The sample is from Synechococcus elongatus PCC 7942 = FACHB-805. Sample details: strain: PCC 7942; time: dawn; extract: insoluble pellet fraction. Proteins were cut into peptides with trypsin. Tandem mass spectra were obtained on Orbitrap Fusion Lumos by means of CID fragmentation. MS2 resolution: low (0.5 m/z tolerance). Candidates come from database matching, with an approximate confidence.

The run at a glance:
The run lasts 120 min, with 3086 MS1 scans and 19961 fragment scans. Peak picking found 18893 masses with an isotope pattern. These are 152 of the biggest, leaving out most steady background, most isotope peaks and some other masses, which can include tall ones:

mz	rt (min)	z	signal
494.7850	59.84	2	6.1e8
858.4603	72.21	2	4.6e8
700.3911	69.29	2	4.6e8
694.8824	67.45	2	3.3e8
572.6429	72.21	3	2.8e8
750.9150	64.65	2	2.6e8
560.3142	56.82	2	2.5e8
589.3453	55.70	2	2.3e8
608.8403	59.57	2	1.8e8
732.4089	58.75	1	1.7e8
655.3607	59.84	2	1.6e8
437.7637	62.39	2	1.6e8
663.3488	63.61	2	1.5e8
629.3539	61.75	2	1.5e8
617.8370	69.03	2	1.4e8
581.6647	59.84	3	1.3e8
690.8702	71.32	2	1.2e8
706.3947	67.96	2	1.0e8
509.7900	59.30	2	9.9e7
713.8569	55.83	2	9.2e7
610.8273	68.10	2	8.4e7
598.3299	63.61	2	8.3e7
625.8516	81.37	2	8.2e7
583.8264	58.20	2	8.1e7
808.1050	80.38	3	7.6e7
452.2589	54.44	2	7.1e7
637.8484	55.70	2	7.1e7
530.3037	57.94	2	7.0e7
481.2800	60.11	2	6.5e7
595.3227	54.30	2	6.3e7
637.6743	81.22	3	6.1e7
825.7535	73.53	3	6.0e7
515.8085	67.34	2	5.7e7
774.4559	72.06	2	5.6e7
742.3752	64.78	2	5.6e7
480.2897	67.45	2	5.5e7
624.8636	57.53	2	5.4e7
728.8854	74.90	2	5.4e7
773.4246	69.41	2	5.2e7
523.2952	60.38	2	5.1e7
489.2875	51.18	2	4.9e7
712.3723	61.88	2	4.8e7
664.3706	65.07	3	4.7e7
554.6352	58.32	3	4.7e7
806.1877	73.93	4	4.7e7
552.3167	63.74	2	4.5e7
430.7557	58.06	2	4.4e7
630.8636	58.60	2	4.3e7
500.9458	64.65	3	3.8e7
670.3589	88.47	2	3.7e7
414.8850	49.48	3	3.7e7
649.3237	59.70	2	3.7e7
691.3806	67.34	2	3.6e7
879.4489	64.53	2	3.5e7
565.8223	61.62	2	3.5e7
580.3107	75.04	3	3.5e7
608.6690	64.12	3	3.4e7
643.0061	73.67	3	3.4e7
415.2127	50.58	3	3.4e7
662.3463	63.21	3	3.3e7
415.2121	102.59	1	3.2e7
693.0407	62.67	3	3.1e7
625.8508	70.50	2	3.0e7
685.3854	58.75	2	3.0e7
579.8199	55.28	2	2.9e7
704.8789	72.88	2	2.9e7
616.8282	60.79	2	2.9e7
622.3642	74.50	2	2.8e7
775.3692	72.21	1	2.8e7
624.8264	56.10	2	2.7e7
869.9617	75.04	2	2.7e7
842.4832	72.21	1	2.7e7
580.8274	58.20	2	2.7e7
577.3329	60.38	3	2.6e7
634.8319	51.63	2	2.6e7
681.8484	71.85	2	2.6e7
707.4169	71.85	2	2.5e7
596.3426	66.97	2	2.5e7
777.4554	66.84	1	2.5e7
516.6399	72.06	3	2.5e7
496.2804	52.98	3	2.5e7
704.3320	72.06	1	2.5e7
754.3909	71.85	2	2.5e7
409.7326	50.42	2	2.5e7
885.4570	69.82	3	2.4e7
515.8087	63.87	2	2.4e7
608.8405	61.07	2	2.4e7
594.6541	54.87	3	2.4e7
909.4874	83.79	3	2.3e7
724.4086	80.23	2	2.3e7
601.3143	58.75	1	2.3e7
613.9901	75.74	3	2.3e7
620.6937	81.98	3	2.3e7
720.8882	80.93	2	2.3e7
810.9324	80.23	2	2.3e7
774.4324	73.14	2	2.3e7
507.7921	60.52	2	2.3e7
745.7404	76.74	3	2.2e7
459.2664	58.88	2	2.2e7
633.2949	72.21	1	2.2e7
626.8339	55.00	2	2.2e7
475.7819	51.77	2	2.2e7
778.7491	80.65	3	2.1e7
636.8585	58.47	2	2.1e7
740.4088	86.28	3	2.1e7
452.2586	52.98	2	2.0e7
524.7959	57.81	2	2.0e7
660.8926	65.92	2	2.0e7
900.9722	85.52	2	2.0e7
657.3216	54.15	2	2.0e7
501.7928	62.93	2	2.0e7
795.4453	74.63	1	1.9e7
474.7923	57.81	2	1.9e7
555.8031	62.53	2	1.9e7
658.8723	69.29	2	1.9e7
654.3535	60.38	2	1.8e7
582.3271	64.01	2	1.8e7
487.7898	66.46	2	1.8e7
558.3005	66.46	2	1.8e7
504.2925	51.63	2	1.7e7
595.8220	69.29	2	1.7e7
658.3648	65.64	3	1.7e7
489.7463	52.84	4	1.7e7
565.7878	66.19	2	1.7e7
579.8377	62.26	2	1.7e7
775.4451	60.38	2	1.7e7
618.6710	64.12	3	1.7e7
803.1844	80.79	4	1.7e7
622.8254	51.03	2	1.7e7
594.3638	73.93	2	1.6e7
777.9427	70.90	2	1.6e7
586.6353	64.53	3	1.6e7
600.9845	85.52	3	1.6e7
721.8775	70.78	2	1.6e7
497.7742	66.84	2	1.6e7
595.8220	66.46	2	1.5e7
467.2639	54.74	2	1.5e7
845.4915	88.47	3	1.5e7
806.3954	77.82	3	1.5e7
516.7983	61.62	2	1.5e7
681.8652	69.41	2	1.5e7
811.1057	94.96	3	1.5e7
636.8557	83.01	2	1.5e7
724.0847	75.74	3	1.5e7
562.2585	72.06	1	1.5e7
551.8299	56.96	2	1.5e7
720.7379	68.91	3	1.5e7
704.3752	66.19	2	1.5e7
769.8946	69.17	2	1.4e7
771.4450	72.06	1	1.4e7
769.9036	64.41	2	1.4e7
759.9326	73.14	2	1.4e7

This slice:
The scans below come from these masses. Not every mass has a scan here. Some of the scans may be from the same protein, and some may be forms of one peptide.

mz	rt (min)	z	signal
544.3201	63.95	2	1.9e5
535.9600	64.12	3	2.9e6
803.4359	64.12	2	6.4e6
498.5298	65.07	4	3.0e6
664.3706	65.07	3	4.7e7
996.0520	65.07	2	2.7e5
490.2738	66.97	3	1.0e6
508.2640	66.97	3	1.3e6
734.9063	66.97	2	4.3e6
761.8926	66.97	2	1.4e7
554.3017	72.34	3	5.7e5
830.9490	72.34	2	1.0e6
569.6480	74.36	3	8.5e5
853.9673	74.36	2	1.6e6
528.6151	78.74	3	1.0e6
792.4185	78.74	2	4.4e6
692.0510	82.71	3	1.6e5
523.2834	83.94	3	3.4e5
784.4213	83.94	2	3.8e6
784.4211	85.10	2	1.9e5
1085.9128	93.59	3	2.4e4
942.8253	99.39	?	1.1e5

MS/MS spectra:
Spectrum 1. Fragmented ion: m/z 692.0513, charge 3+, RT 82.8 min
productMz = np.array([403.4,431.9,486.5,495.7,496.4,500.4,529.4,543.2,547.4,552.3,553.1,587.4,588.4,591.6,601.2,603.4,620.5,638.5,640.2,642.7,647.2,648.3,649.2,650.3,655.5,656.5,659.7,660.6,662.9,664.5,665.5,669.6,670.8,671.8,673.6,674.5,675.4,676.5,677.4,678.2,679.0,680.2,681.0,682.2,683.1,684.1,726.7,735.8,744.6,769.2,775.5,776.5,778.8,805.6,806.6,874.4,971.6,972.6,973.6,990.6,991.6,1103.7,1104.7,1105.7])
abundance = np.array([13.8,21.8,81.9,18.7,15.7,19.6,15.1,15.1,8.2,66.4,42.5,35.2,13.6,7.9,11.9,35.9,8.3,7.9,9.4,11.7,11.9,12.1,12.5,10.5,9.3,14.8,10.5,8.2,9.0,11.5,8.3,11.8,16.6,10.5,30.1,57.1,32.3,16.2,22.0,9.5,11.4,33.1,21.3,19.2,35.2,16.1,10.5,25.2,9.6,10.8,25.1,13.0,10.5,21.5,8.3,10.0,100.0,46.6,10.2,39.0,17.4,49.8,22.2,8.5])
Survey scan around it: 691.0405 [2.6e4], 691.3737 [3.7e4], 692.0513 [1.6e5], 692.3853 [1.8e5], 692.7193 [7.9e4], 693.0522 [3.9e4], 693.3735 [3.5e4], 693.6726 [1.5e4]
Interpreted peaks:
| m/z | ion |
|---|---|
| 500.4 | y4 |
| 587.4 | y5 +S |
| 674.5 | y6 +S |
| 775.5 | y7 +T |
| 971.6 | y9 +PV |
| 486.5 | y9++ |
| 529.4 | b3 +(+229.16)-LAD |
| 805.6 | b5 +YL |
| 990.6 | b7 +GQ |
| 1103.7 | b8 +L |
| 552.3 | b8++ |
| 601.2 | b9++ +P |
| 744.6 | b12++ +VTS |
| 403.4 | y3 or b5++ |
| 588.4 | y5 isotope |
| 675.4 | y6 isotope |
| 776.5 | y7 isotope |
| 806.6 | b5 isotope |
| 972.6 | y9 isotope |
| 991.6 | b7 isotope |
| 1104.7 | b8 isotope |
Leading candidate: (+229.16)-LADYLGQLPVTSSPVER
Confidence in the match: 99%

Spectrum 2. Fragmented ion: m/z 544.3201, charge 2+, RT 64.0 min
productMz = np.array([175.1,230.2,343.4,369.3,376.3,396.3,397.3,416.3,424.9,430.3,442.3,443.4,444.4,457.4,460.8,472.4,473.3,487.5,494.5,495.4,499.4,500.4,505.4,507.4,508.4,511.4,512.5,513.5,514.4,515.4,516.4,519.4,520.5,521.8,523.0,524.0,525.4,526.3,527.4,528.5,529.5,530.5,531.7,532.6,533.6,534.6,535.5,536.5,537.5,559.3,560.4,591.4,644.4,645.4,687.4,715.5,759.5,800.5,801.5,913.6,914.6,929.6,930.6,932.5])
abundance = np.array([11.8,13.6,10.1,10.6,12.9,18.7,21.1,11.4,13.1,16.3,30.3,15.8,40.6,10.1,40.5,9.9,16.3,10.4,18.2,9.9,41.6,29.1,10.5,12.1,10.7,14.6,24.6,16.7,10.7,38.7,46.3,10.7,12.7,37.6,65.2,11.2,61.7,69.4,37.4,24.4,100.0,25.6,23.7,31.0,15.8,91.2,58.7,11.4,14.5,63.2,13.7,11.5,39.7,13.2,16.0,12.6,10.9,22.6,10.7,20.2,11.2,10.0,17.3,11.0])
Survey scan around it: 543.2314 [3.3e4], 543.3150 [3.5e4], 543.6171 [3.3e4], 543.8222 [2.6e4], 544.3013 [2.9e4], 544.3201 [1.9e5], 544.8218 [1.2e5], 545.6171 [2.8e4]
Interpreted peaks:
| m/z | ion |
|---|---|
| 175.1 | y1 +R |
| 529.5 | y4 +QII |
| 644.4 | y5 +D |
| 759.5 | y6 +D |
| 444.4 | b2 +(+229.16)-VD |
| 559.3 | b3 +D |
| 687.4 | b4 +Q |
| 800.5 | b5 +I |
| 913.6 | b6 +I |
| 416.3 | a2 |
| 530.5 | y4 isotope |
| 560.4 | b3 isotope |
| 645.4 | y5 isotope |
| 801.5 | b5 isotope |
| 914.6 | b6 isotope |
Leading candidate: (+229.16)-VDDQIIR
Confidence in the match: 99%

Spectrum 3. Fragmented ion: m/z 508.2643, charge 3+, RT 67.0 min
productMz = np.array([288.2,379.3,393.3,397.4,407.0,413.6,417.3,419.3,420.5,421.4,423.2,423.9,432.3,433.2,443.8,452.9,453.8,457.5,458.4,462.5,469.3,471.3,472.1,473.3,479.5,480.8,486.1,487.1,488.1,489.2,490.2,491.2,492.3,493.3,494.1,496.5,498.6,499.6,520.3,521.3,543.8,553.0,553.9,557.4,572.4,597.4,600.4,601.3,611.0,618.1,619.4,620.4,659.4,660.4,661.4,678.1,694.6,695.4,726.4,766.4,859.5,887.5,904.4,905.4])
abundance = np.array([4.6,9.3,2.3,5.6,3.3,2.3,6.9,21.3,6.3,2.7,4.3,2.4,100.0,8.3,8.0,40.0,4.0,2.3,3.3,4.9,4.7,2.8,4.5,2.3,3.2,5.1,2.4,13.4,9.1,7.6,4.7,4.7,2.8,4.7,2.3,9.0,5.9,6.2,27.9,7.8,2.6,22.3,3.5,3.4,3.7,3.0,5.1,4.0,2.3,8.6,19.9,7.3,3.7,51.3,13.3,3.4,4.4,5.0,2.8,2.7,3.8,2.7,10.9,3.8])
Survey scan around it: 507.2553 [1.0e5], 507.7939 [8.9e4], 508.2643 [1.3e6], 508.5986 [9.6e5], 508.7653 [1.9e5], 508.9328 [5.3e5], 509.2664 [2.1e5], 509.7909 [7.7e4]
Interpreted peaks:
| m/z | ion |
|---|---|
| 419.3 | y3 +PFR |
| 520.3 | y4 +T |
| 619.4 | y5 +V |
| 766.4 | y6 +M(+15.99) |
| 432.3 | y7++ +P |
| 660.4 | b4 |
| 379.3 | b5++ +P |
| 904.4 | b6 +M(+15.99) |
| 452.9 | b6++ |
| 553.0 | b8++ +VT |
| 521.3 | y4 isotope |
| 620.4 | y5 isotope |
| 661.4 | b4 isotope |
| 905.4 | b6 isotope |
Leading candidate: (+229.16)-VTDDPM(+15.99)VTPFR
Confidence in the match: 99%

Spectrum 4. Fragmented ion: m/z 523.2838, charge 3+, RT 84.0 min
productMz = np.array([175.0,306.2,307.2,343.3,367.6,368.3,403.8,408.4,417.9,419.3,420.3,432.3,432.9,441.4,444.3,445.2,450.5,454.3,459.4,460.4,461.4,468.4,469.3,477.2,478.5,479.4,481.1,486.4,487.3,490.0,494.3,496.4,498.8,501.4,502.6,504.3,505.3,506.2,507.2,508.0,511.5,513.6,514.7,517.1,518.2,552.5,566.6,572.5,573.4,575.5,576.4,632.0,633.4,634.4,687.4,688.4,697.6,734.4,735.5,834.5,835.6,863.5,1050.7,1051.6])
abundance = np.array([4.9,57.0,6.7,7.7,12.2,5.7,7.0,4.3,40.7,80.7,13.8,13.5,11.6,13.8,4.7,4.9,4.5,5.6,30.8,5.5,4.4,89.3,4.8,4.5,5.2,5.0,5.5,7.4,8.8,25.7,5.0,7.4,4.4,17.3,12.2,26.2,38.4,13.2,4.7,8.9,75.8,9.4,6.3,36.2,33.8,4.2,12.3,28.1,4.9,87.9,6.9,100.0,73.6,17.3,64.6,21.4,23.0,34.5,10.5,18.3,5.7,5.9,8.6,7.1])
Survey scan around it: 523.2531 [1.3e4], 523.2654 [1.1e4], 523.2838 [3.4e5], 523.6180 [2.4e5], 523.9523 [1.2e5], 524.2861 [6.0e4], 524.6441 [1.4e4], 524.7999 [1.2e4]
Interpreted peaks:
| m/z | ion |
|---|---|
| 175.0 | y1 +R |
| 306.2 | y2 +M |
| 419.3 | y3 +L |
| 633.4 | y5 +DV |
| 734.4 | y6 +T |
| 367.6 | y6++ |
| 441.4 | y7++ +F |
| 498.8 | y8++ +D |
| 343.3 | b1 +(+229.16)-I |
| 444.3 | b2 +T |
| 501.4 | b3 +G |
| 572.5 | b4 +A |
| 687.4 | b5 +D |
| 834.5 | b6 +F |
| 417.9 | b6++ |
| 468.4 | b7++ +T |
| 1050.7 | b8 +D |
| 575.5 | b9++ +V |
| 632.0 | b10++ +L |
| 697.6 | b11++ +M |
| 863.5 | y7-H2O |
| 432.3 | y7-H2O++ |
| 490.0 | y8-H2O++ |
| 459.4 | b7-H2O++ |
| 566.6 | b9-H2O++ |
| 420.3 | y3 isotope |
| 573.4 | b4 isotope |
| 634.4 | y5 isotope |
| 688.4 | b5 isotope |
| 735.5 | y6 isotope |
| 835.6 | b6 isotope |
| 1051.6 | b8 isotope |
Leading candidate: (+229.16)-ITGADFTDVLMR
Confidence in the match: 99%

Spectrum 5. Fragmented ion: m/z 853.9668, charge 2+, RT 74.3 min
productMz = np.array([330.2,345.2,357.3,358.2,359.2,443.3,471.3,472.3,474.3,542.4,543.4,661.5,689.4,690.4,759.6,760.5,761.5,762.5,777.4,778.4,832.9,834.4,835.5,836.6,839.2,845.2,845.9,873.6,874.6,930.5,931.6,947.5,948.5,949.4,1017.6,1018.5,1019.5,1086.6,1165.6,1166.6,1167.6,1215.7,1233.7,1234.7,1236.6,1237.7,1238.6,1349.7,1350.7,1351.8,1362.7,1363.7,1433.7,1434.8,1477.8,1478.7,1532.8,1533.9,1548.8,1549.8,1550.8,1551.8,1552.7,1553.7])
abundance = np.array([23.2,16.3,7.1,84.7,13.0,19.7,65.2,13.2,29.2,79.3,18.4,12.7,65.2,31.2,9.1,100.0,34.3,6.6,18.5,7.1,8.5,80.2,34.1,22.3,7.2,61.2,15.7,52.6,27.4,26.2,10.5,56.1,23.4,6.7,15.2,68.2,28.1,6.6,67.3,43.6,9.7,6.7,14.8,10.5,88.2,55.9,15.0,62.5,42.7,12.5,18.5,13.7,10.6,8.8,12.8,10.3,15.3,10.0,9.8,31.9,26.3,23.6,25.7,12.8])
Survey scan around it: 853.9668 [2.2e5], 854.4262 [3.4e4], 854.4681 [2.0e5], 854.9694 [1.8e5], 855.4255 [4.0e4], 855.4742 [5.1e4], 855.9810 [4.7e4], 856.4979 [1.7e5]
Interpreted peaks:
| m/z | ion |
|---|---|
| 345.2 | y3 +AVR |
| 474.3 | y4 +E |
| 777.4 | y7 +SSE |
| 834.4 | y8 +G |
| 947.5 | y9 +L |
| 1018.5 | y10 +A |
| 1165.6 | y11 +F |
| 1236.6 | y12 +A |
| 1349.7 | y13 +I |
| 358.2 | b1 +(+229.16)-Q |
| 471.3 | b2 +I |
| 542.4 | b3 +A |
| 689.4 | b4 +F |
| 760.5 | b5 +A |
| 873.6 | b6 +L |
| 930.5 | b7 +G |
| 1017.6 | b8 +S |
| 1233.7 | b10 +SE |
| 1362.7 | b11 +E |
| 1433.7 | b12 +A |
| 1532.8 | b13 +V |
| 1086.6 | b9-H2O |
| 1215.7 | b10-H2O |
| 330.2 | a1 |
| 443.3 | a2 |
| 661.5 | a4 |
| 845.2 | parent-H2O++ |
| 845.9 | parent-NH3++ |
| 359.2 | b1 isotope |
| 472.3 | b2 isotope |
| 543.4 | b3 isotope |
| 761.5 | b5 isotope |
| 778.4 | y7 isotope |
| 835.5 | y8 isotope |
| 874.6 | b6 isotope |
| 931.6 | b7 isotope |
| 948.5 | y9 isotope |
| 1019.5 | y10 isotope |
| 1166.6 | y11 isotope |
| 1234.7 | b10 isotope |
| 1237.7 | y12 isotope |
| 1350.7 | y13 isotope |
| 1363.7 | b11 isotope |
| 1434.8 | b12 isotope |
| 1533.9 | b13 isotope |
Leading candidate: (+229.16)-QIAFALGSSEEAVR
Confidence in the match: 99%

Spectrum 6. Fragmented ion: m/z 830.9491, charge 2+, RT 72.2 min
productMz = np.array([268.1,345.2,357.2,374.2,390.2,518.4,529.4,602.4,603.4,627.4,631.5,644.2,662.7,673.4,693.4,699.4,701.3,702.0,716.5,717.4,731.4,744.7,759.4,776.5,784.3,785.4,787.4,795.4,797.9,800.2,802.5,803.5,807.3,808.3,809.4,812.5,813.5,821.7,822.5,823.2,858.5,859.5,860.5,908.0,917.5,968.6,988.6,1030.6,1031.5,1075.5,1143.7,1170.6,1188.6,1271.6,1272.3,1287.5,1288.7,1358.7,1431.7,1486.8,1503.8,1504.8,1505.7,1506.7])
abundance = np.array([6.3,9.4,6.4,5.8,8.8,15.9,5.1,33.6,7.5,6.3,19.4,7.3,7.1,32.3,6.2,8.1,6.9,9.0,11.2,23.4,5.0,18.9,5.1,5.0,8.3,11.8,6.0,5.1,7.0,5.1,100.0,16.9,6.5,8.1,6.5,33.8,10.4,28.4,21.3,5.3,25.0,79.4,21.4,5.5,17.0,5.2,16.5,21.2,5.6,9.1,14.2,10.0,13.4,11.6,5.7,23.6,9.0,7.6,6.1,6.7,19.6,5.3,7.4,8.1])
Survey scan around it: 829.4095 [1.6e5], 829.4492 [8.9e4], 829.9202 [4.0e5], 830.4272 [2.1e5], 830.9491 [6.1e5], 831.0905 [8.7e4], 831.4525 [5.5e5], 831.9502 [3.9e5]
Interpreted peaks:
| m/z | ion |
|---|---|
| 374.2 | y3 +AQR |
| 673.4 | y6 +SLV |
| 802.5 | y7 +E |
| 917.5 | y8 +D |
| 1030.6 | y9 +L |
| 1143.7 | y10 +L |
| 1271.6 | y11 +Q |
| 390.2 | b1 +(+229.16)-C(+57.02) |
| 518.4 | b2 +Q |
| 631.5 | b3 +L |
| 744.7 | b4 +L |
| 859.5 | b5 +D |
| 988.6 | b6 +E |
| 1075.5 | b7 +S |
| 1188.6 | b8 +L |
| 1287.5 | b9 +V |
| 1358.7 | b10 +A |
| 1486.8 | b11 +Q |
| 357.2 | y3-NH3 |
| 785.4 | y7-NH3 |
| 627.4 | y11-H2O++ |
| 1170.6 | b8-H2O |
| 716.5 | a4 |
| 821.7 | parent-H2O++ |
| 803.5 | y7 isotope |
| 860.5 | b5 isotope |
| 1031.5 | y9 isotope |
| 1288.7 | b9 isotope |
Leading candidate: (+229.16)-C(+57.02)QLLDESLVAQR
Confidence in the match: 99%

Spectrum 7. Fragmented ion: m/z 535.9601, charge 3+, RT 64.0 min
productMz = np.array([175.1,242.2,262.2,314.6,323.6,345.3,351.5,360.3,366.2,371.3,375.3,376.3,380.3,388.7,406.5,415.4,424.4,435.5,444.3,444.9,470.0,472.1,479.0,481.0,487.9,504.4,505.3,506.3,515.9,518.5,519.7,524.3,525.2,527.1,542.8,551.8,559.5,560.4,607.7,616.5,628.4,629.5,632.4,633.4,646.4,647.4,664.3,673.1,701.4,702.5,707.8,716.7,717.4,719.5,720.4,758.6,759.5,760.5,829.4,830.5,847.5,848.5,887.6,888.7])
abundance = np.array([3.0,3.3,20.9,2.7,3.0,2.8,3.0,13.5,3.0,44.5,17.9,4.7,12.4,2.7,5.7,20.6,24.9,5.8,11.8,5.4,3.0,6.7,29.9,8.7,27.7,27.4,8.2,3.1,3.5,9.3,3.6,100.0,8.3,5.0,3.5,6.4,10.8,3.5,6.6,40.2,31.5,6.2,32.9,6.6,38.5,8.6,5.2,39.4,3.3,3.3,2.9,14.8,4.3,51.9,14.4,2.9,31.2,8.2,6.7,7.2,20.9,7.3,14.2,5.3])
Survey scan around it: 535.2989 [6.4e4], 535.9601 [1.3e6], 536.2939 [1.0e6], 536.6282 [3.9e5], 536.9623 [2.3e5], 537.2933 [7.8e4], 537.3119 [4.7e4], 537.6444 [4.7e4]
Interpreted peaks:
| m/z | ion |
|---|---|
| 262.2 | y2 +SR |
| 375.3 | y3 +L |
| 504.4 | y4 +E |
| 632.4 | y5 +Q |
| 719.5 | y6 +S |
| 360.3 | y6++ |
| 847.5 | y7 +Q |
| 424.4 | y7++ |
| 481.0 | y8++ +I |
| 524.3 | y9++ +S |
| 559.5 | b3 +(+229.16)-ESL |
| 646.4 | b4 +S |
| 759.5 | b5 +I |
| 380.3 | b5++ |
| 887.6 | b6 +Q |
| 444.3 | b6++ |
| 487.9 | b7++ +S |
| 616.5 | b9++ +QE |
| 673.1 | b10++ +L |
| 716.7 | b11++ +S |
| 701.4 | y6-H2O |
| 829.4 | y7-H2O |
| 830.5 | y7-NH3 |
| 415.4 | y7-H2O++ |
| 628.4 | b4-H2O |
| 479.0 | b7-H2O++ |
| 376.3 | y3 isotope |
| 505.3 | y4 isotope |
| 560.4 | b3 isotope |
| 629.5 | b4-H2O isotope |
| 633.4 | y5 isotope |
| 647.4 | b4 isotope |
| 720.4 | y6 isotope |
| 760.5 | b5 isotope |
| 848.5 | y7 isotope |
| 888.7 | b6 isotope |
Leading candidate: (+229.16)-ESLSIQSQELSR
Confidence in the match: 99%

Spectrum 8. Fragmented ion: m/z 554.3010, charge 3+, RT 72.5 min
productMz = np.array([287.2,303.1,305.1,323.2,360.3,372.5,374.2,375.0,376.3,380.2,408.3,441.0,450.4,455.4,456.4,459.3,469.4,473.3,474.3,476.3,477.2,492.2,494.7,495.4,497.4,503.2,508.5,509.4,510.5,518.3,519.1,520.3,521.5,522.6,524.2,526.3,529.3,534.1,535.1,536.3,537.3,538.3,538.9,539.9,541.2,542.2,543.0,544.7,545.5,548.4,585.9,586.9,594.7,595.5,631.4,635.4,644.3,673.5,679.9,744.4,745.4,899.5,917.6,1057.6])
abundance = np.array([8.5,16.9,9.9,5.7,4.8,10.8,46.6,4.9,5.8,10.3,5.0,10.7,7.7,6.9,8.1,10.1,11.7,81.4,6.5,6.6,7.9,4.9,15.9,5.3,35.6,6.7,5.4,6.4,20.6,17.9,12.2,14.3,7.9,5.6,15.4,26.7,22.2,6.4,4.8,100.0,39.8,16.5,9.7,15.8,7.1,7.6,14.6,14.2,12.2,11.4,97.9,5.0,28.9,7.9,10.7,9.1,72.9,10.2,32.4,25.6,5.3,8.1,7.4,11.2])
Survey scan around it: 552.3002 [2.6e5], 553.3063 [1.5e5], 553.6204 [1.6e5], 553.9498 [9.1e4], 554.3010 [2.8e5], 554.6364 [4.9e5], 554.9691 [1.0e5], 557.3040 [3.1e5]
Same neutral mass as scan 6, in a different charge state and at about the same time. Recurring here: that scan's b2, b3, y3 and y6.
Interpreted peaks:
| m/z | ion |
|---|---|
| 303.1 | y2 +QR |
| 374.2 | y3 +A |
| 473.3 | y4 +V |
| 673.5 | y6 +SL |
| 459.3 | y8++ +DE |
| 518.3 | b2 +(+229.16)-C(+57.02)Q |
| 631.4 | b3 +L |
| 494.7 | b6++ +LDE |
| 594.7 | b8++ +SL |
| 644.3 | b9++ +V |
| 679.9 | b10++ +A |
| 529.3 | b7-H2O++ |
| 585.9 | b8-H2O++ |
| 635.4 | b9-H2O++ |
| 744.4 | b4 or b11++ |
| 548.4 | parent-H2O+++ |
| 474.3 | y4 isotope |
Leading candidate: (+229.16)-C(+57.02)QLLDESLVAQR
Confidence in the match: 99%

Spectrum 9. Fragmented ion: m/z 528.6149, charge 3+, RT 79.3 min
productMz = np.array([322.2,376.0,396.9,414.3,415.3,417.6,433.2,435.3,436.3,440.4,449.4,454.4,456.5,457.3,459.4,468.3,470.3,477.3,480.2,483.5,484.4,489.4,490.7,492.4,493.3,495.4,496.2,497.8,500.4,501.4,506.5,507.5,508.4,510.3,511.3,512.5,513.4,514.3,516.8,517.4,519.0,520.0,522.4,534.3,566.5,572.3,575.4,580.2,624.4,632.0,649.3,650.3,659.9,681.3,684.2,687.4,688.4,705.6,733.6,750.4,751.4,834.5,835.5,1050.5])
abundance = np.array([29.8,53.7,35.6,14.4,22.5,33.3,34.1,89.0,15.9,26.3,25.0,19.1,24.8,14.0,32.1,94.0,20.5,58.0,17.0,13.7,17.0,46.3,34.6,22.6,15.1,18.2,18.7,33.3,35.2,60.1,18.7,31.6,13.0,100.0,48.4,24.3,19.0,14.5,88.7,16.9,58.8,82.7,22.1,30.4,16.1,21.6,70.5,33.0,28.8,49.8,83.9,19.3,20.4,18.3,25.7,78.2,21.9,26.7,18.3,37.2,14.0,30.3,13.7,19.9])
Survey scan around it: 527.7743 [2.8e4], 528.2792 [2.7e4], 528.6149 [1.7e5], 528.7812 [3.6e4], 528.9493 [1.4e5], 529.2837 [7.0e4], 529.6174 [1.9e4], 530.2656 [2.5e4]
Against scan 4, this peptide measures about 15.99 Da heavier. Recurring here: that scan's b4, b5, b6, b6++, b7++, b8, b9++ and b10++. Moved by the same mass, divided by the ion's charge: scan 4's b11++ to 705.6, y2 to 322.2, y3 to 435.3, y5 to 649.3, y6 to 750.4.
Interpreted peaks:
| m/z | ion |
|---|---|
| 322.2 | y2 +M(+15.99)R |
| 435.3 | y3 +L |
| 534.3 | y4 +V |
| 649.3 | y5 +D |
| 750.4 | y6 +T |
| 376.0 | y6++ |
| 449.4 | y7++ +F |
| 501.4 | b3 +(+229.16)-ITG |
| 572.3 | b4 +A |
| 687.4 | b5 +D |
| 834.5 | b6 +F |
| 417.6 | b6++ |
| 468.3 | b7++ +T |
| 1050.5 | b8 +D |
| 575.4 | b9++ +V |
| 632.0 | b10++ +L |
| 705.6 | b11++ +M(+15.99) |
| 440.4 | y7-H2O++ |
| 459.4 | b7-H2O++ |
| 516.8 | b8-H2O++ |
| 566.5 | b9-H2O++ |
| 436.3 | y3 isotope |
| 650.3 | y5 isotope |
| 688.4 | b5 isotope |
| 751.4 | y6 isotope |
| 835.5 | b6 isotope |
Leading candidate: (+229.16)-ITGADFTDVLM(+15.99)R
Confidence in the match: 99%

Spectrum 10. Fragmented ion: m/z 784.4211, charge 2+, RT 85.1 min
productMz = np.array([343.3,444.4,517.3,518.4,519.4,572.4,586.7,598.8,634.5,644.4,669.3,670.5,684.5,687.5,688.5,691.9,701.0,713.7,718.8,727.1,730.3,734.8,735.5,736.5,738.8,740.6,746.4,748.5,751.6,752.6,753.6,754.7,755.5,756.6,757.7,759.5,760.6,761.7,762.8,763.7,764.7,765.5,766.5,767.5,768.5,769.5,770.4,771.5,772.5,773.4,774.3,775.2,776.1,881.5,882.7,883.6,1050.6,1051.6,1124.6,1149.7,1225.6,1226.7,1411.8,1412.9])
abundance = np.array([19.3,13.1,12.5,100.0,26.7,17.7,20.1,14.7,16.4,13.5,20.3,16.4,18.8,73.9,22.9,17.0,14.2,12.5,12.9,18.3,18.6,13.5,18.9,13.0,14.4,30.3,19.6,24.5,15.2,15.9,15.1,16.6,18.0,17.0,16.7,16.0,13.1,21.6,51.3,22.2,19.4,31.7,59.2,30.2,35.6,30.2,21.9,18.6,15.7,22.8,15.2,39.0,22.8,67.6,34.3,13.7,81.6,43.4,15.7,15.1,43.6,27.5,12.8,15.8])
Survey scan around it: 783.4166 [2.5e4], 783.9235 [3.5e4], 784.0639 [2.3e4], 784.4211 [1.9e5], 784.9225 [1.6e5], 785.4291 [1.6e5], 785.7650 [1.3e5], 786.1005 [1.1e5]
Same neutral mass as scan 4, in a different charge state. Recurring here: that scan's b1, b2, b4, b5 and b8.
Interpreted peaks:
| m/z | ion |
|---|---|
| 518.4 | y4 |
| 881.5 | y7 +FTD |
| 1124.6 | y10 +GAD |
| 1225.6 | y11 +T |
| 343.3 | b1 +(+229.16)-I |
| 444.4 | b2 +T |
| 572.4 | b4 +GA |
| 687.5 | b5 +D |
| 1050.6 | b8 +FTD |
| 1149.7 | b9 +V |
| 775.2 | parent-H2O++ |
| 519.4 | y4 isotope |
| 688.5 | b5 isotope |
| 882.7 | y7 isotope |
| 1051.6 | b8 isotope |
| 1226.7 | y11 isotope |
Leading candidate: (+229.16)-ITGADFTDVLMR
Confidence in the match: 99%

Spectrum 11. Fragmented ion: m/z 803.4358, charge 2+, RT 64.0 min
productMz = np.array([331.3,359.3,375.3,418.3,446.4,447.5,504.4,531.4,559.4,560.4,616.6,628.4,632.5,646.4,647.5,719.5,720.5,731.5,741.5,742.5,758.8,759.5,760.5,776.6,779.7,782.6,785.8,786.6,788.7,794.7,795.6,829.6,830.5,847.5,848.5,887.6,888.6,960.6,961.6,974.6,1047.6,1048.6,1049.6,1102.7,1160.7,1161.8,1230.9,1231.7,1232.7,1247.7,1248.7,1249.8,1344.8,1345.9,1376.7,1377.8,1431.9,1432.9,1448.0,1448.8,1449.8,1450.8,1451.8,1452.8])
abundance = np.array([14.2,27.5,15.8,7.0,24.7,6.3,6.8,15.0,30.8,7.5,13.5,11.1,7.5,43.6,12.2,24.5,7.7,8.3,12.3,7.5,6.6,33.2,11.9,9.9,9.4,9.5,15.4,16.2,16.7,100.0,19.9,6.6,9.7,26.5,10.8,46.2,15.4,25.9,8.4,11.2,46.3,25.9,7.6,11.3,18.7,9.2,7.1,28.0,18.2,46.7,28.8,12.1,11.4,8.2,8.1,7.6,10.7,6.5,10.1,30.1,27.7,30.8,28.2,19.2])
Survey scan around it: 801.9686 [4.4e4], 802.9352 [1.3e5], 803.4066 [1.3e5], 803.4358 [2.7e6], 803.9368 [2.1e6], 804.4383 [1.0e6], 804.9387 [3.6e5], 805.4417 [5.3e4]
The same neutral mass as scan 7, at another charge and at about the same time. Shared peaks include that scan's b4, b5, b6, y3, y4, y5, y6 and y7.
Interpreted peaks:
| m/z | ion |
|---|---|
| 375.3 | y3 +LSR |
| 504.4 | y4 +E |
| 632.5 | y5 +Q |
| 719.5 | y6 +S |
| 847.5 | y7 +Q |
| 960.6 | y8 +I |
| 1047.6 | y9 +S |
| 1160.7 | y10 +L |
| 1247.7 | y11 +S |
| 359.3 | b1 +(+229.16)-E |
| 446.4 | b2 +S |
| 559.4 | b3 +L |
| 646.4 | b4 +S |
| 759.5 | b5 +I |
| 887.6 | b6 +Q |
| 974.6 | b7 +S |
| 1102.7 | b8 +Q |
| 1231.7 | b9 +E |
| 1344.8 | b10 +L |
| 1431.9 | b11 +S |
| 829.6 | y7-H2O |
| 830.5 | y7-NH3 |
| 628.4 | b4-H2O |
| 741.5 | b5-H2O |
| 331.3 | a1 |
| 418.3 | a2 |
| 531.4 | a3 |
| 731.5 | a5 |
| 794.7 | parent-H2O++ |
| 447.5 | b2 isotope |
| 560.4 | b3 isotope |
| 647.5 | b4 isotope |
| 720.5 | y6 isotope |
| 760.5 | b5 isotope |
| 848.5 | y7 isotope |
| 888.6 | b6 isotope |
| 961.6 | y8 isotope |
| 1048.6 | y9 isotope |
| 1161.8 | y10 isotope |
| 1232.7 | b9 isotope |
| 1248.7 | y11 isotope |
| 1345.9 | b10 isotope |
| 1432.9 | b11 isotope |
Leading candidate: (+229.16)-ESLSIQSQELSR
Confidence in the match: 99%

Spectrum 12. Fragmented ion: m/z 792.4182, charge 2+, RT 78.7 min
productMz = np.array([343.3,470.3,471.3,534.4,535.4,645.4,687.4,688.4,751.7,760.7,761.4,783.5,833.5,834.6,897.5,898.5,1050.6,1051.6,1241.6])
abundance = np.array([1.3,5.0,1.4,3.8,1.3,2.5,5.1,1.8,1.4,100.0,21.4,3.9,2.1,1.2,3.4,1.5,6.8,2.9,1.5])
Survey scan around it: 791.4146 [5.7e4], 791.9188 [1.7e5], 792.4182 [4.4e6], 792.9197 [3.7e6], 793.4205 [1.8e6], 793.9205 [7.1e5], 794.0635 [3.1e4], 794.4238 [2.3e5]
The same neutral mass as scan 9, at another charge. The peaks in common include scan 9's b5, b8 and y4.
Interpreted peaks:
| m/z | ion |
|---|---|
| 534.4 | y4 |
| 897.5 | y7 +FTD |
| 1241.6 | y11 |
| 343.3 | b1 +(+229.16)-I |
| 687.4 | b5 |
| 1050.6 | b8 +FTD |
| 783.5 | parent-H2O++ |
| 535.4 | y4 isotope |
| 688.4 | b5 isotope |
| 898.5 | y7 isotope |
| 1051.6 | b8 isotope |
Leading candidate: (+229.16)-ITGADFTDVLM(+15.99)R
Confidence in the match: 90%

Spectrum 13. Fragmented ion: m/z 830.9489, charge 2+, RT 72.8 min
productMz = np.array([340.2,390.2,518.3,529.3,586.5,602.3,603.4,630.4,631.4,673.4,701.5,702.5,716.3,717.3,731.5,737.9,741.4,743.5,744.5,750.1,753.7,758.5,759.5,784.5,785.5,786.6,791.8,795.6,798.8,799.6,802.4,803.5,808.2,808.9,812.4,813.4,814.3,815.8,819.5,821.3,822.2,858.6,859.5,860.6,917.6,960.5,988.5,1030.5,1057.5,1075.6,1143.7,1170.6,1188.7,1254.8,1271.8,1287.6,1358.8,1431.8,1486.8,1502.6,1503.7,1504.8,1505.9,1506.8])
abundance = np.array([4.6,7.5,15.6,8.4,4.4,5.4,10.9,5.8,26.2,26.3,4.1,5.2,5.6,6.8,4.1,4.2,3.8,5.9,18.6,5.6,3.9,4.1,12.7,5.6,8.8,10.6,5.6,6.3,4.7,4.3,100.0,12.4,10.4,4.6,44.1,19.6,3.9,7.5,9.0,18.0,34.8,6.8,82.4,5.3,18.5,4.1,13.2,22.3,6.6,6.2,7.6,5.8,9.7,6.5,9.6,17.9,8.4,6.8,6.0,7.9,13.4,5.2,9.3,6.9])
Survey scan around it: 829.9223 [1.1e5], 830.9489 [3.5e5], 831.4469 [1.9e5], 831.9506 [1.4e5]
Same precursor as scan 6. Shared peaks include that scan's b10, b11, y6, y7, y8, y9, y10 and y11.
Interpreted peaks:
| m/z | ion |
|---|---|
| 586.5 | y5 |
| 673.4 | y6 +S |
| 802.4 | y7 +E |
| 917.6 | y8 +D |
| 1030.5 | y9 +L |
| 1143.7 | y10 +L |
| 1271.8 | y11 +Q |
| 390.2 | b1 +(+229.16)-C(+57.02) |
| 518.3 | b2 +Q |
| 631.4 | b3 +L |
| 744.5 | b4 +L |
| 859.5 | b5 +D |
| 988.5 | b6 +E |
| 1075.6 | b7 +S |
| 1188.7 | b8 +L |
| 1287.6 | b9 +V |
| 1358.8 | b10 +A |
| 1486.8 | b11 +Q |
| 784.5 | y7-H2O |
| 785.5 | y7-NH3 |
| 1254.8 | y11-NH3 |
| 1057.5 | b7-H2O |
| 1170.6 | b8-H2O |
| 603.4 | a3 |
| 960.5 | a6 |
| 822.2 | parent-H2O++ |
| 803.5 | y7 isotope |
| 860.6 | b5 isotope |
Leading candidate: (+229.16)-C(+57.02)QLLDESLVAQR
Confidence in the match: 99%

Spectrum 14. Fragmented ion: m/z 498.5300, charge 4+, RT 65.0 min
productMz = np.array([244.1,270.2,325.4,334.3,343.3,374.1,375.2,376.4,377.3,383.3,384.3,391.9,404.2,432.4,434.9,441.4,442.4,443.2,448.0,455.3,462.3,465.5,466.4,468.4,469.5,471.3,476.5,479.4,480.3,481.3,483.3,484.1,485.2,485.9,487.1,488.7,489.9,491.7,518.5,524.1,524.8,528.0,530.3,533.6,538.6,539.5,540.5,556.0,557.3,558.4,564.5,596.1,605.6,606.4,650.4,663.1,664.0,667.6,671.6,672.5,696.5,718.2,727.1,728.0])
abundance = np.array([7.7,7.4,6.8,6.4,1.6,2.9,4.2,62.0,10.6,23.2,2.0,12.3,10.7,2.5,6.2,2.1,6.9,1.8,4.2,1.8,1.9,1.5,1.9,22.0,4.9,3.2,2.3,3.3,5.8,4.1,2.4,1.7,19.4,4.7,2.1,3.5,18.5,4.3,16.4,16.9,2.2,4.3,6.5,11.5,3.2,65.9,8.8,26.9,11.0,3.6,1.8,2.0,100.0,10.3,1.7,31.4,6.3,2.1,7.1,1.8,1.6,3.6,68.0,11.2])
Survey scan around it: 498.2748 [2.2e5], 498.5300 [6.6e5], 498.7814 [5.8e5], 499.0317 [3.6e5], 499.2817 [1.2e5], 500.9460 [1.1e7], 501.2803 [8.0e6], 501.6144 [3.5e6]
Interpreted peaks:
| m/z | ion |
|---|---|
| 376.4 | y1 +K(+229.16) |
| 539.5 | y2 +Y |
| 391.9 | y4++ +DQ |
| 434.9 | b6++ |
| 556.0 | b8++ +EL |
| 605.6 | b9++ +V |
| 663.1 | b10++ +D |
| 727.1 | b11++ +Q |
| 377.3 | y1 isotope |
| 540.5 | y2 isotope |
Leading candidate: (+229.16)-AGQRPEELVDQYK(+229.16)
Confidence in the match: 99%

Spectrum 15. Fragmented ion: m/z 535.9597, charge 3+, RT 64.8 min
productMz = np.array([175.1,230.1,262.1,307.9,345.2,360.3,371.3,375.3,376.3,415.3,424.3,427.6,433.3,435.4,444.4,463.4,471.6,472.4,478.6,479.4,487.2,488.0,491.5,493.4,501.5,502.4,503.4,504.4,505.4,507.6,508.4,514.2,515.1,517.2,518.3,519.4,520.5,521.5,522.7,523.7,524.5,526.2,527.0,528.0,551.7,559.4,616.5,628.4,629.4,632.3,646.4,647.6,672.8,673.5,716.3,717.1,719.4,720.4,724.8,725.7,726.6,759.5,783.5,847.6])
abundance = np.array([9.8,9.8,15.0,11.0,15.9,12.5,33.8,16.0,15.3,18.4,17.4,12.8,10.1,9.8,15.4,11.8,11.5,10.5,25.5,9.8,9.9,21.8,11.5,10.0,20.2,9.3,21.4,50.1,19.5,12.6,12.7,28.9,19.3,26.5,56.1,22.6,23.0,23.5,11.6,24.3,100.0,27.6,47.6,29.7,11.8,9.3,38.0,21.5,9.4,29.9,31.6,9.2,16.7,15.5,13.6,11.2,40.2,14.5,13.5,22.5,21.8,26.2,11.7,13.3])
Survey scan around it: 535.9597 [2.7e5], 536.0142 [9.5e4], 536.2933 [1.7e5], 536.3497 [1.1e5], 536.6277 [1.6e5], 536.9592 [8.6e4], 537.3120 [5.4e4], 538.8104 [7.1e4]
The same neutral mass as scan 11, in a different charge state. Recurring here: scan 11's b3, b4, b5, y3, y4, y5 and y6.
Interpreted peaks:
| m/z | ion |
|---|---|
| 175.1 | y1 +R |
| 262.1 | y2 +S |
| 375.3 | y3 +L |
| 504.4 | y4 +E |
| 632.3 | y5 +Q |
| 719.4 | y6 +S |
| 360.3 | y6++ |
| 424.3 | y7++ +Q |
| 524.5 | y9++ +SI |
| 559.4 | b3 +(+229.16)-ESL |
| 646.4 | b4 +S |
| 759.5 | b5 +I |
| 444.4 | b6++ +Q |
| 488.0 | b7++ +S |
| 551.7 | b8++ +Q |
| 616.5 | b9++ +E |
| 672.8 | b10++ +L |
| 628.4 | b4-H2O |
| 505.4 | y4 isotope |
| 629.4 | b4-H2O isotope |
| 647.6 | b4 isotope |
| 720.4 | y6 isotope |
Leading candidate: (+229.16)-ESLSIQSQELSR
Confidence in the match: 99%

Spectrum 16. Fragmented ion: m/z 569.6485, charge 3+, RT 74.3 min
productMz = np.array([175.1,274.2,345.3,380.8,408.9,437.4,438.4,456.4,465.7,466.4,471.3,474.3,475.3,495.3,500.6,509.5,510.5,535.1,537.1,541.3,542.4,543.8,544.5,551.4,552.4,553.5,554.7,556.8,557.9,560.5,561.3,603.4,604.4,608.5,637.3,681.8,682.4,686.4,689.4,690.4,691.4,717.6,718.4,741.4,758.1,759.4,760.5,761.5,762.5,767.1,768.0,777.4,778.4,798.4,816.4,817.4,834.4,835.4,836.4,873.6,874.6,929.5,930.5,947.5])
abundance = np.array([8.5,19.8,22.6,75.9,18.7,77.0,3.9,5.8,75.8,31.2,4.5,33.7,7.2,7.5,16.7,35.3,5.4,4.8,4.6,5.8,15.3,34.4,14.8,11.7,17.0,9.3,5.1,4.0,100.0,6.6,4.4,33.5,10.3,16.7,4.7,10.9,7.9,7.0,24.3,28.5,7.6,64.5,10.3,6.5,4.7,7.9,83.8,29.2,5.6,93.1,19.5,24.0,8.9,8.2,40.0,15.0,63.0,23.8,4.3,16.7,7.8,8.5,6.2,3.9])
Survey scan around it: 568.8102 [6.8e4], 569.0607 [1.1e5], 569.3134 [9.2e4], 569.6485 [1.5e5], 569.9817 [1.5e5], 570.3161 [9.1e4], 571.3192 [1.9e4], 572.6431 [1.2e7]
Same neutral mass as scan 5, at another charge and at about the same time. The peaks in common include scan 5's b4, b5, b6, y3, y4, y7, y8 and y9.
Interpreted peaks:
| m/z | ion |
|---|---|
| 175.1 | y1 +R |
| 274.2 | y2 +V |
| 345.3 | y3 +A |
| 474.3 | y4 +E |
| 603.4 | y5 +E |
| 690.4 | y6 +S |
| 777.4 | y7 +S |
| 834.4 | y8 +G |
| 947.5 | y9 +L |
| 471.3 | b2 +(+229.16)-QI |
| 542.4 | b3 +A |
| 689.4 | b4 +F |
| 760.5 | b5 +A |
| 873.6 | b6 +L |
| 437.4 | b6++ |
| 465.7 | b7++ +G |
| 509.5 | b8++ +S |
| 681.8 | b11++ +SEE |
| 717.6 | b12++ +A |
| 767.1 | b13++ +V |
| 456.4 | y4-H2O |
| 759.4 | y7-H2O |
| 408.9 | y8-H2O++ |
| 929.5 | y9-H2O |
| 543.8 | b9-H2O++ |
| 608.5 | b10-H2O++ |
| 758.1 | b13-H2O++ |
| 475.3 | y4 isotope |
| 604.4 | y5 isotope |
| 691.4 | y6 isotope |
| 761.5 | b5 isotope |
| 778.4 | y7 isotope |
| 835.4 | y8 isotope |
| 874.6 | b6 isotope |
Leading candidate: (+229.16)-QIAFALGSSEEAVR
Confidence in the match: 99%

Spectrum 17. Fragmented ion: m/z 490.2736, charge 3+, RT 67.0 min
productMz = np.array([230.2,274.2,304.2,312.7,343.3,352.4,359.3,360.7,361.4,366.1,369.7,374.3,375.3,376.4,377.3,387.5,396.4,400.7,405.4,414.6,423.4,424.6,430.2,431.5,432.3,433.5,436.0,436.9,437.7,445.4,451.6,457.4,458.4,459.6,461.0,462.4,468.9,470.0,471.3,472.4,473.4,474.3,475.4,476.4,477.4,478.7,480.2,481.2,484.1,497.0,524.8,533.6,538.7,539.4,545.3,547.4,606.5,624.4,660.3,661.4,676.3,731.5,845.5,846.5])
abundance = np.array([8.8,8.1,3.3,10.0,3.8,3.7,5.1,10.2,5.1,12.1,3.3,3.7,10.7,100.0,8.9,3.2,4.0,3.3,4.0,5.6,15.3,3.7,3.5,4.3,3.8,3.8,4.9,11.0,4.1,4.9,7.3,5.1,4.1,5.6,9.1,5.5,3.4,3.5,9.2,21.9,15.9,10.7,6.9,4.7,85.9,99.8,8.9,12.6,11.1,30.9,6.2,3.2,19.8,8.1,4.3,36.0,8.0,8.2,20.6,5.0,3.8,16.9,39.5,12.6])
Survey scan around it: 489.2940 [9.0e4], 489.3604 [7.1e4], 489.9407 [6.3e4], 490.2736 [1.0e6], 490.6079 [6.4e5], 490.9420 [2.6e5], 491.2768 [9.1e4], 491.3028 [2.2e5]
Interpreted peaks:
| m/z | ion |
|---|---|
| 376.4 | y1 +K(+229.16) |
| 477.4 | y2 +T |
| 624.4 | y3 +F |
| 405.4 | y5++ +AN |
| 545.3 | b3 +(+229.16)-DLS |
| 660.3 | b4 +D |
| 731.5 | b5 +A |
| 845.5 | b6 +N |
| 423.4 | b6++ |
| 497.0 | b7++ +F |
| 547.4 | b8++ +T |
| 359.3 | y1-NH3 |
| 377.3 | y1 isotope |
| 661.4 | b4 isotope |
| 846.5 | b6 isotope |
Leading candidate: (+229.16)-DLSDANFTK(+229.16)
Confidence in the match: 99%

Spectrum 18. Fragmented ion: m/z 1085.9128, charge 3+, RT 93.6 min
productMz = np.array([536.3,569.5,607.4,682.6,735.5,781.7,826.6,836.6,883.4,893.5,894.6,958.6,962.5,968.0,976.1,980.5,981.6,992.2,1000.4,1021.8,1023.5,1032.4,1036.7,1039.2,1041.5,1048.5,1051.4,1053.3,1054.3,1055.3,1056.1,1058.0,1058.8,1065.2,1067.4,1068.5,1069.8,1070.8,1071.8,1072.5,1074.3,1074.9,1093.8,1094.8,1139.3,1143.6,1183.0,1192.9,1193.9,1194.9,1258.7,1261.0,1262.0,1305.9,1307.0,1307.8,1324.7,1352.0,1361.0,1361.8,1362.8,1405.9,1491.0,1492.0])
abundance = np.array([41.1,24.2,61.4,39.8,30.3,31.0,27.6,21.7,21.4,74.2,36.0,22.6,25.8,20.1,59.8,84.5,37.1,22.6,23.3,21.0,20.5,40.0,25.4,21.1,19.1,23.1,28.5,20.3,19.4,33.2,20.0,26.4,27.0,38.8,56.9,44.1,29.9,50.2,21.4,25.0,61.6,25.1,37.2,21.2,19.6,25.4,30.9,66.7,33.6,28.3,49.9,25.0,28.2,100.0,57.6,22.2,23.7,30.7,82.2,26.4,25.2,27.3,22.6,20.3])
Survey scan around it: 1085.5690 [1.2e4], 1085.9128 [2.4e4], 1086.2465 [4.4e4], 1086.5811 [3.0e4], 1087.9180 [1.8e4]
Interpreted peaks:
| m/z | ion |
|---|---|
| 536.3 | y2 +C(+57.02)K(+229.16) |
| 607.4 | y3 +A |
| 735.5 | y4 +Q |
| 836.6 | y5 +T |
| 893.5 | y6 +G |
| 980.5 | y7 +S |
| 1143.6 | y8 +Y |
| 1258.7 | y9 +D |
| 883.4 | y13++ |
| 976.1 | y15++ +GQ |
| 1032.4 | y16++ +I |
| 569.5 | b3 +(+229.16)-ILL |
| 682.6 | b4 +L |
| 826.6 | b6 +GS |
| 1093.8 | b9 +GPI |
| 1192.9 | b10 +V |
| 1305.9 | b11 +I |
| 1491.0 | b13 +GQ |
| 781.7 | b14++ +A |
| 1361.0 | b24++ |
| 962.5 | y7-H2O |
| 1023.5 | y16-H2O++ |
| 1352.0 | b24-H2O++ |
| 894.6 | y6 isotope |
| 981.6 | y7 isotope |
| 1094.8 | b9 isotope |
| 1193.9 | b10 isotope |
| 1307.0 | b11 isotope |
| 1492.0 | b13 isotope |
Leading candidate: (+229.16)-ILLLGSGPIVIGQAC(+57.02)EFDYSGTQAC(+57.02)K(+229.16)
Confidence in the match: 99%

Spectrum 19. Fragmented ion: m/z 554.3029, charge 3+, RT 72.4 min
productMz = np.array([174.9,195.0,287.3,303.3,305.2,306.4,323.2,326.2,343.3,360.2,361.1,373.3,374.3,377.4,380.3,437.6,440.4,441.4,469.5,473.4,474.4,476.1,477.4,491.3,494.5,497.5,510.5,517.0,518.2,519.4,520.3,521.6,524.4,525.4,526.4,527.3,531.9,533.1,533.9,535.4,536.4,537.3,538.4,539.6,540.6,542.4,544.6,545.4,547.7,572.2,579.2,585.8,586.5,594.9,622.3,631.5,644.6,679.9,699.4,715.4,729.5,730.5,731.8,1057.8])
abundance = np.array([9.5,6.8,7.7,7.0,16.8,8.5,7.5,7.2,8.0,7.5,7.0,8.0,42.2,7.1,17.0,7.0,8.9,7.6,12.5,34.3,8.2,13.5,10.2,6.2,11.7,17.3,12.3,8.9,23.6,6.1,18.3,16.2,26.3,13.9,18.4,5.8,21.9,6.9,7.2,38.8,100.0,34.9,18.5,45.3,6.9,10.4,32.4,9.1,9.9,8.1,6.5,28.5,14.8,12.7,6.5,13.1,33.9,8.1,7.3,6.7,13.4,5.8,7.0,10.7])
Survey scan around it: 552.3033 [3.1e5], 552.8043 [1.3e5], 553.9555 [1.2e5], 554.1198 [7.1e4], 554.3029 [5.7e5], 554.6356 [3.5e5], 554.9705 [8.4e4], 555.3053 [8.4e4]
The same precursor as scan 8 and at about the same time. Shared peaks include scan 8's b3, b8++, b9++, b10++, y2, y3 and y4.
Interpreted peaks:
| m/z | ion |
|---|---|
| 303.3 | y2 +QR |
| 374.3 | y3 +A |
| 473.4 | y4 +V |
| 631.5 | b3 +(+229.16)-C(+57.02)QL |
| 594.9 | b8++ |
| 644.6 | b9++ +V |
| 679.9 | b10++ +A |
| 474.4 | y4 isotope |
Leading candidate: (+229.16)-C(+57.02)QLLDESLVAQR
Confidence in the match: 90%

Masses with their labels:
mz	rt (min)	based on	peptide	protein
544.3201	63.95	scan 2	(+229.16)-VDDQIIR	carB
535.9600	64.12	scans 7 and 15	(+229.16)-ESLSIQSQELSR	Uncharacterized protein (Q31P50)
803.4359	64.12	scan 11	(+229.16)-ESLSIQSQELSR	Uncharacterized protein (Q31P50)
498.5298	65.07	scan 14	(+229.16)-AGQRPEELVDQYK(+229.16)	ndhI
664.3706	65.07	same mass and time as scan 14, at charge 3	(+229.16)-AGQRPEELVDQYK(+229.16)	ndhI
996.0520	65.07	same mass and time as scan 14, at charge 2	(+229.16)-AGQRPEELVDQYK(+229.16)	ndhI
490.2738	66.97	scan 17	(+229.16)-DLSDANFTK(+229.16)	Pentapeptide repeat (Q31RH4)
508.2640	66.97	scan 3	(+229.16)-VTDDPM(+15.99)VTPFR	ndhI
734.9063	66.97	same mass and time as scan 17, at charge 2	(+229.16)-DLSDANFTK(+229.16)	Pentapeptide repeat (Q31RH4)
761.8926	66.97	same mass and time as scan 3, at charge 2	(+229.16)-VTDDPM(+15.99)VTPFR	ndhI
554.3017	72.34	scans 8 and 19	(+229.16)-C(+57.02)QLLDESLVAQR	Uncharacterized protein (Q31P50)
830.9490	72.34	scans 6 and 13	(+229.16)-C(+57.02)QLLDESLVAQR	Uncharacterized protein (Q31P50)
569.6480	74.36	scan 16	(+229.16)-QIAFALGSSEEAVR	carB
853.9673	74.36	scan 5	(+229.16)-QIAFALGSSEEAVR	carB
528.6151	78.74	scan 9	(+229.16)-ITGADFTDVLM(+15.99)R	Pentapeptide repeat (Q31RH4)
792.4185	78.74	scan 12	(+229.16)-ITGADFTDVLM(+15.99)R	Pentapeptide repeat (Q31RH4)
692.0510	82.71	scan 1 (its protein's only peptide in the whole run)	(+229.16)-LADYLGQLPVTSSPVER	SPFH domain, Band 7 family protein (Q31KH7) (rests on one peptide)
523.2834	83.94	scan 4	(+229.16)-ITGADFTDVLMR	Pentapeptide repeat (Q31RH4)
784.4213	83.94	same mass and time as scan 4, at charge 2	(+229.16)-ITGADFTDVLMR	Pentapeptide repeat (Q31RH4)
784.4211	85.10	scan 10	(+229.16)-ITGADFTDVLMR	Pentapeptide repeat (Q31RH4)
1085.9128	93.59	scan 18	(+229.16)-ILLLGSGPIVIGQAC(+57.02)EFDYSGTQAC(+57.02)K(+229.16)	carB
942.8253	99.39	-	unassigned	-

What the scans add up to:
- Scans 2, 5, 16 and 18: 3 peptides of Carbamoyl phosphate synthase large chain (carB, Q31QC6). These scans cover residues 10-35, 500-513 and 1047-1053 of its 1097 residues.
- Scans 3 and 14: 2 peptides of NAD(P)H-quinone oxidoreductase subunit I (ndhI, Q31NJ5). These scans cover residues 149-159 and 181-193 of its 202 residues.
- Scans 4, 9, 10, 12 and 17: 2 peptides of Pentapeptide repeat (Synpcc7942_0313, Q31RH4). These scans cover residues 54-62 and 130-141 of its 170 residues.
- Scans 6, 7, 8, 11, 13, 15 and 19: 2 peptides of Uncharacterized protein (Synpcc7942_1139, Q31P50). These scans cover residues 102-113 and 384-395 of its 556 residues.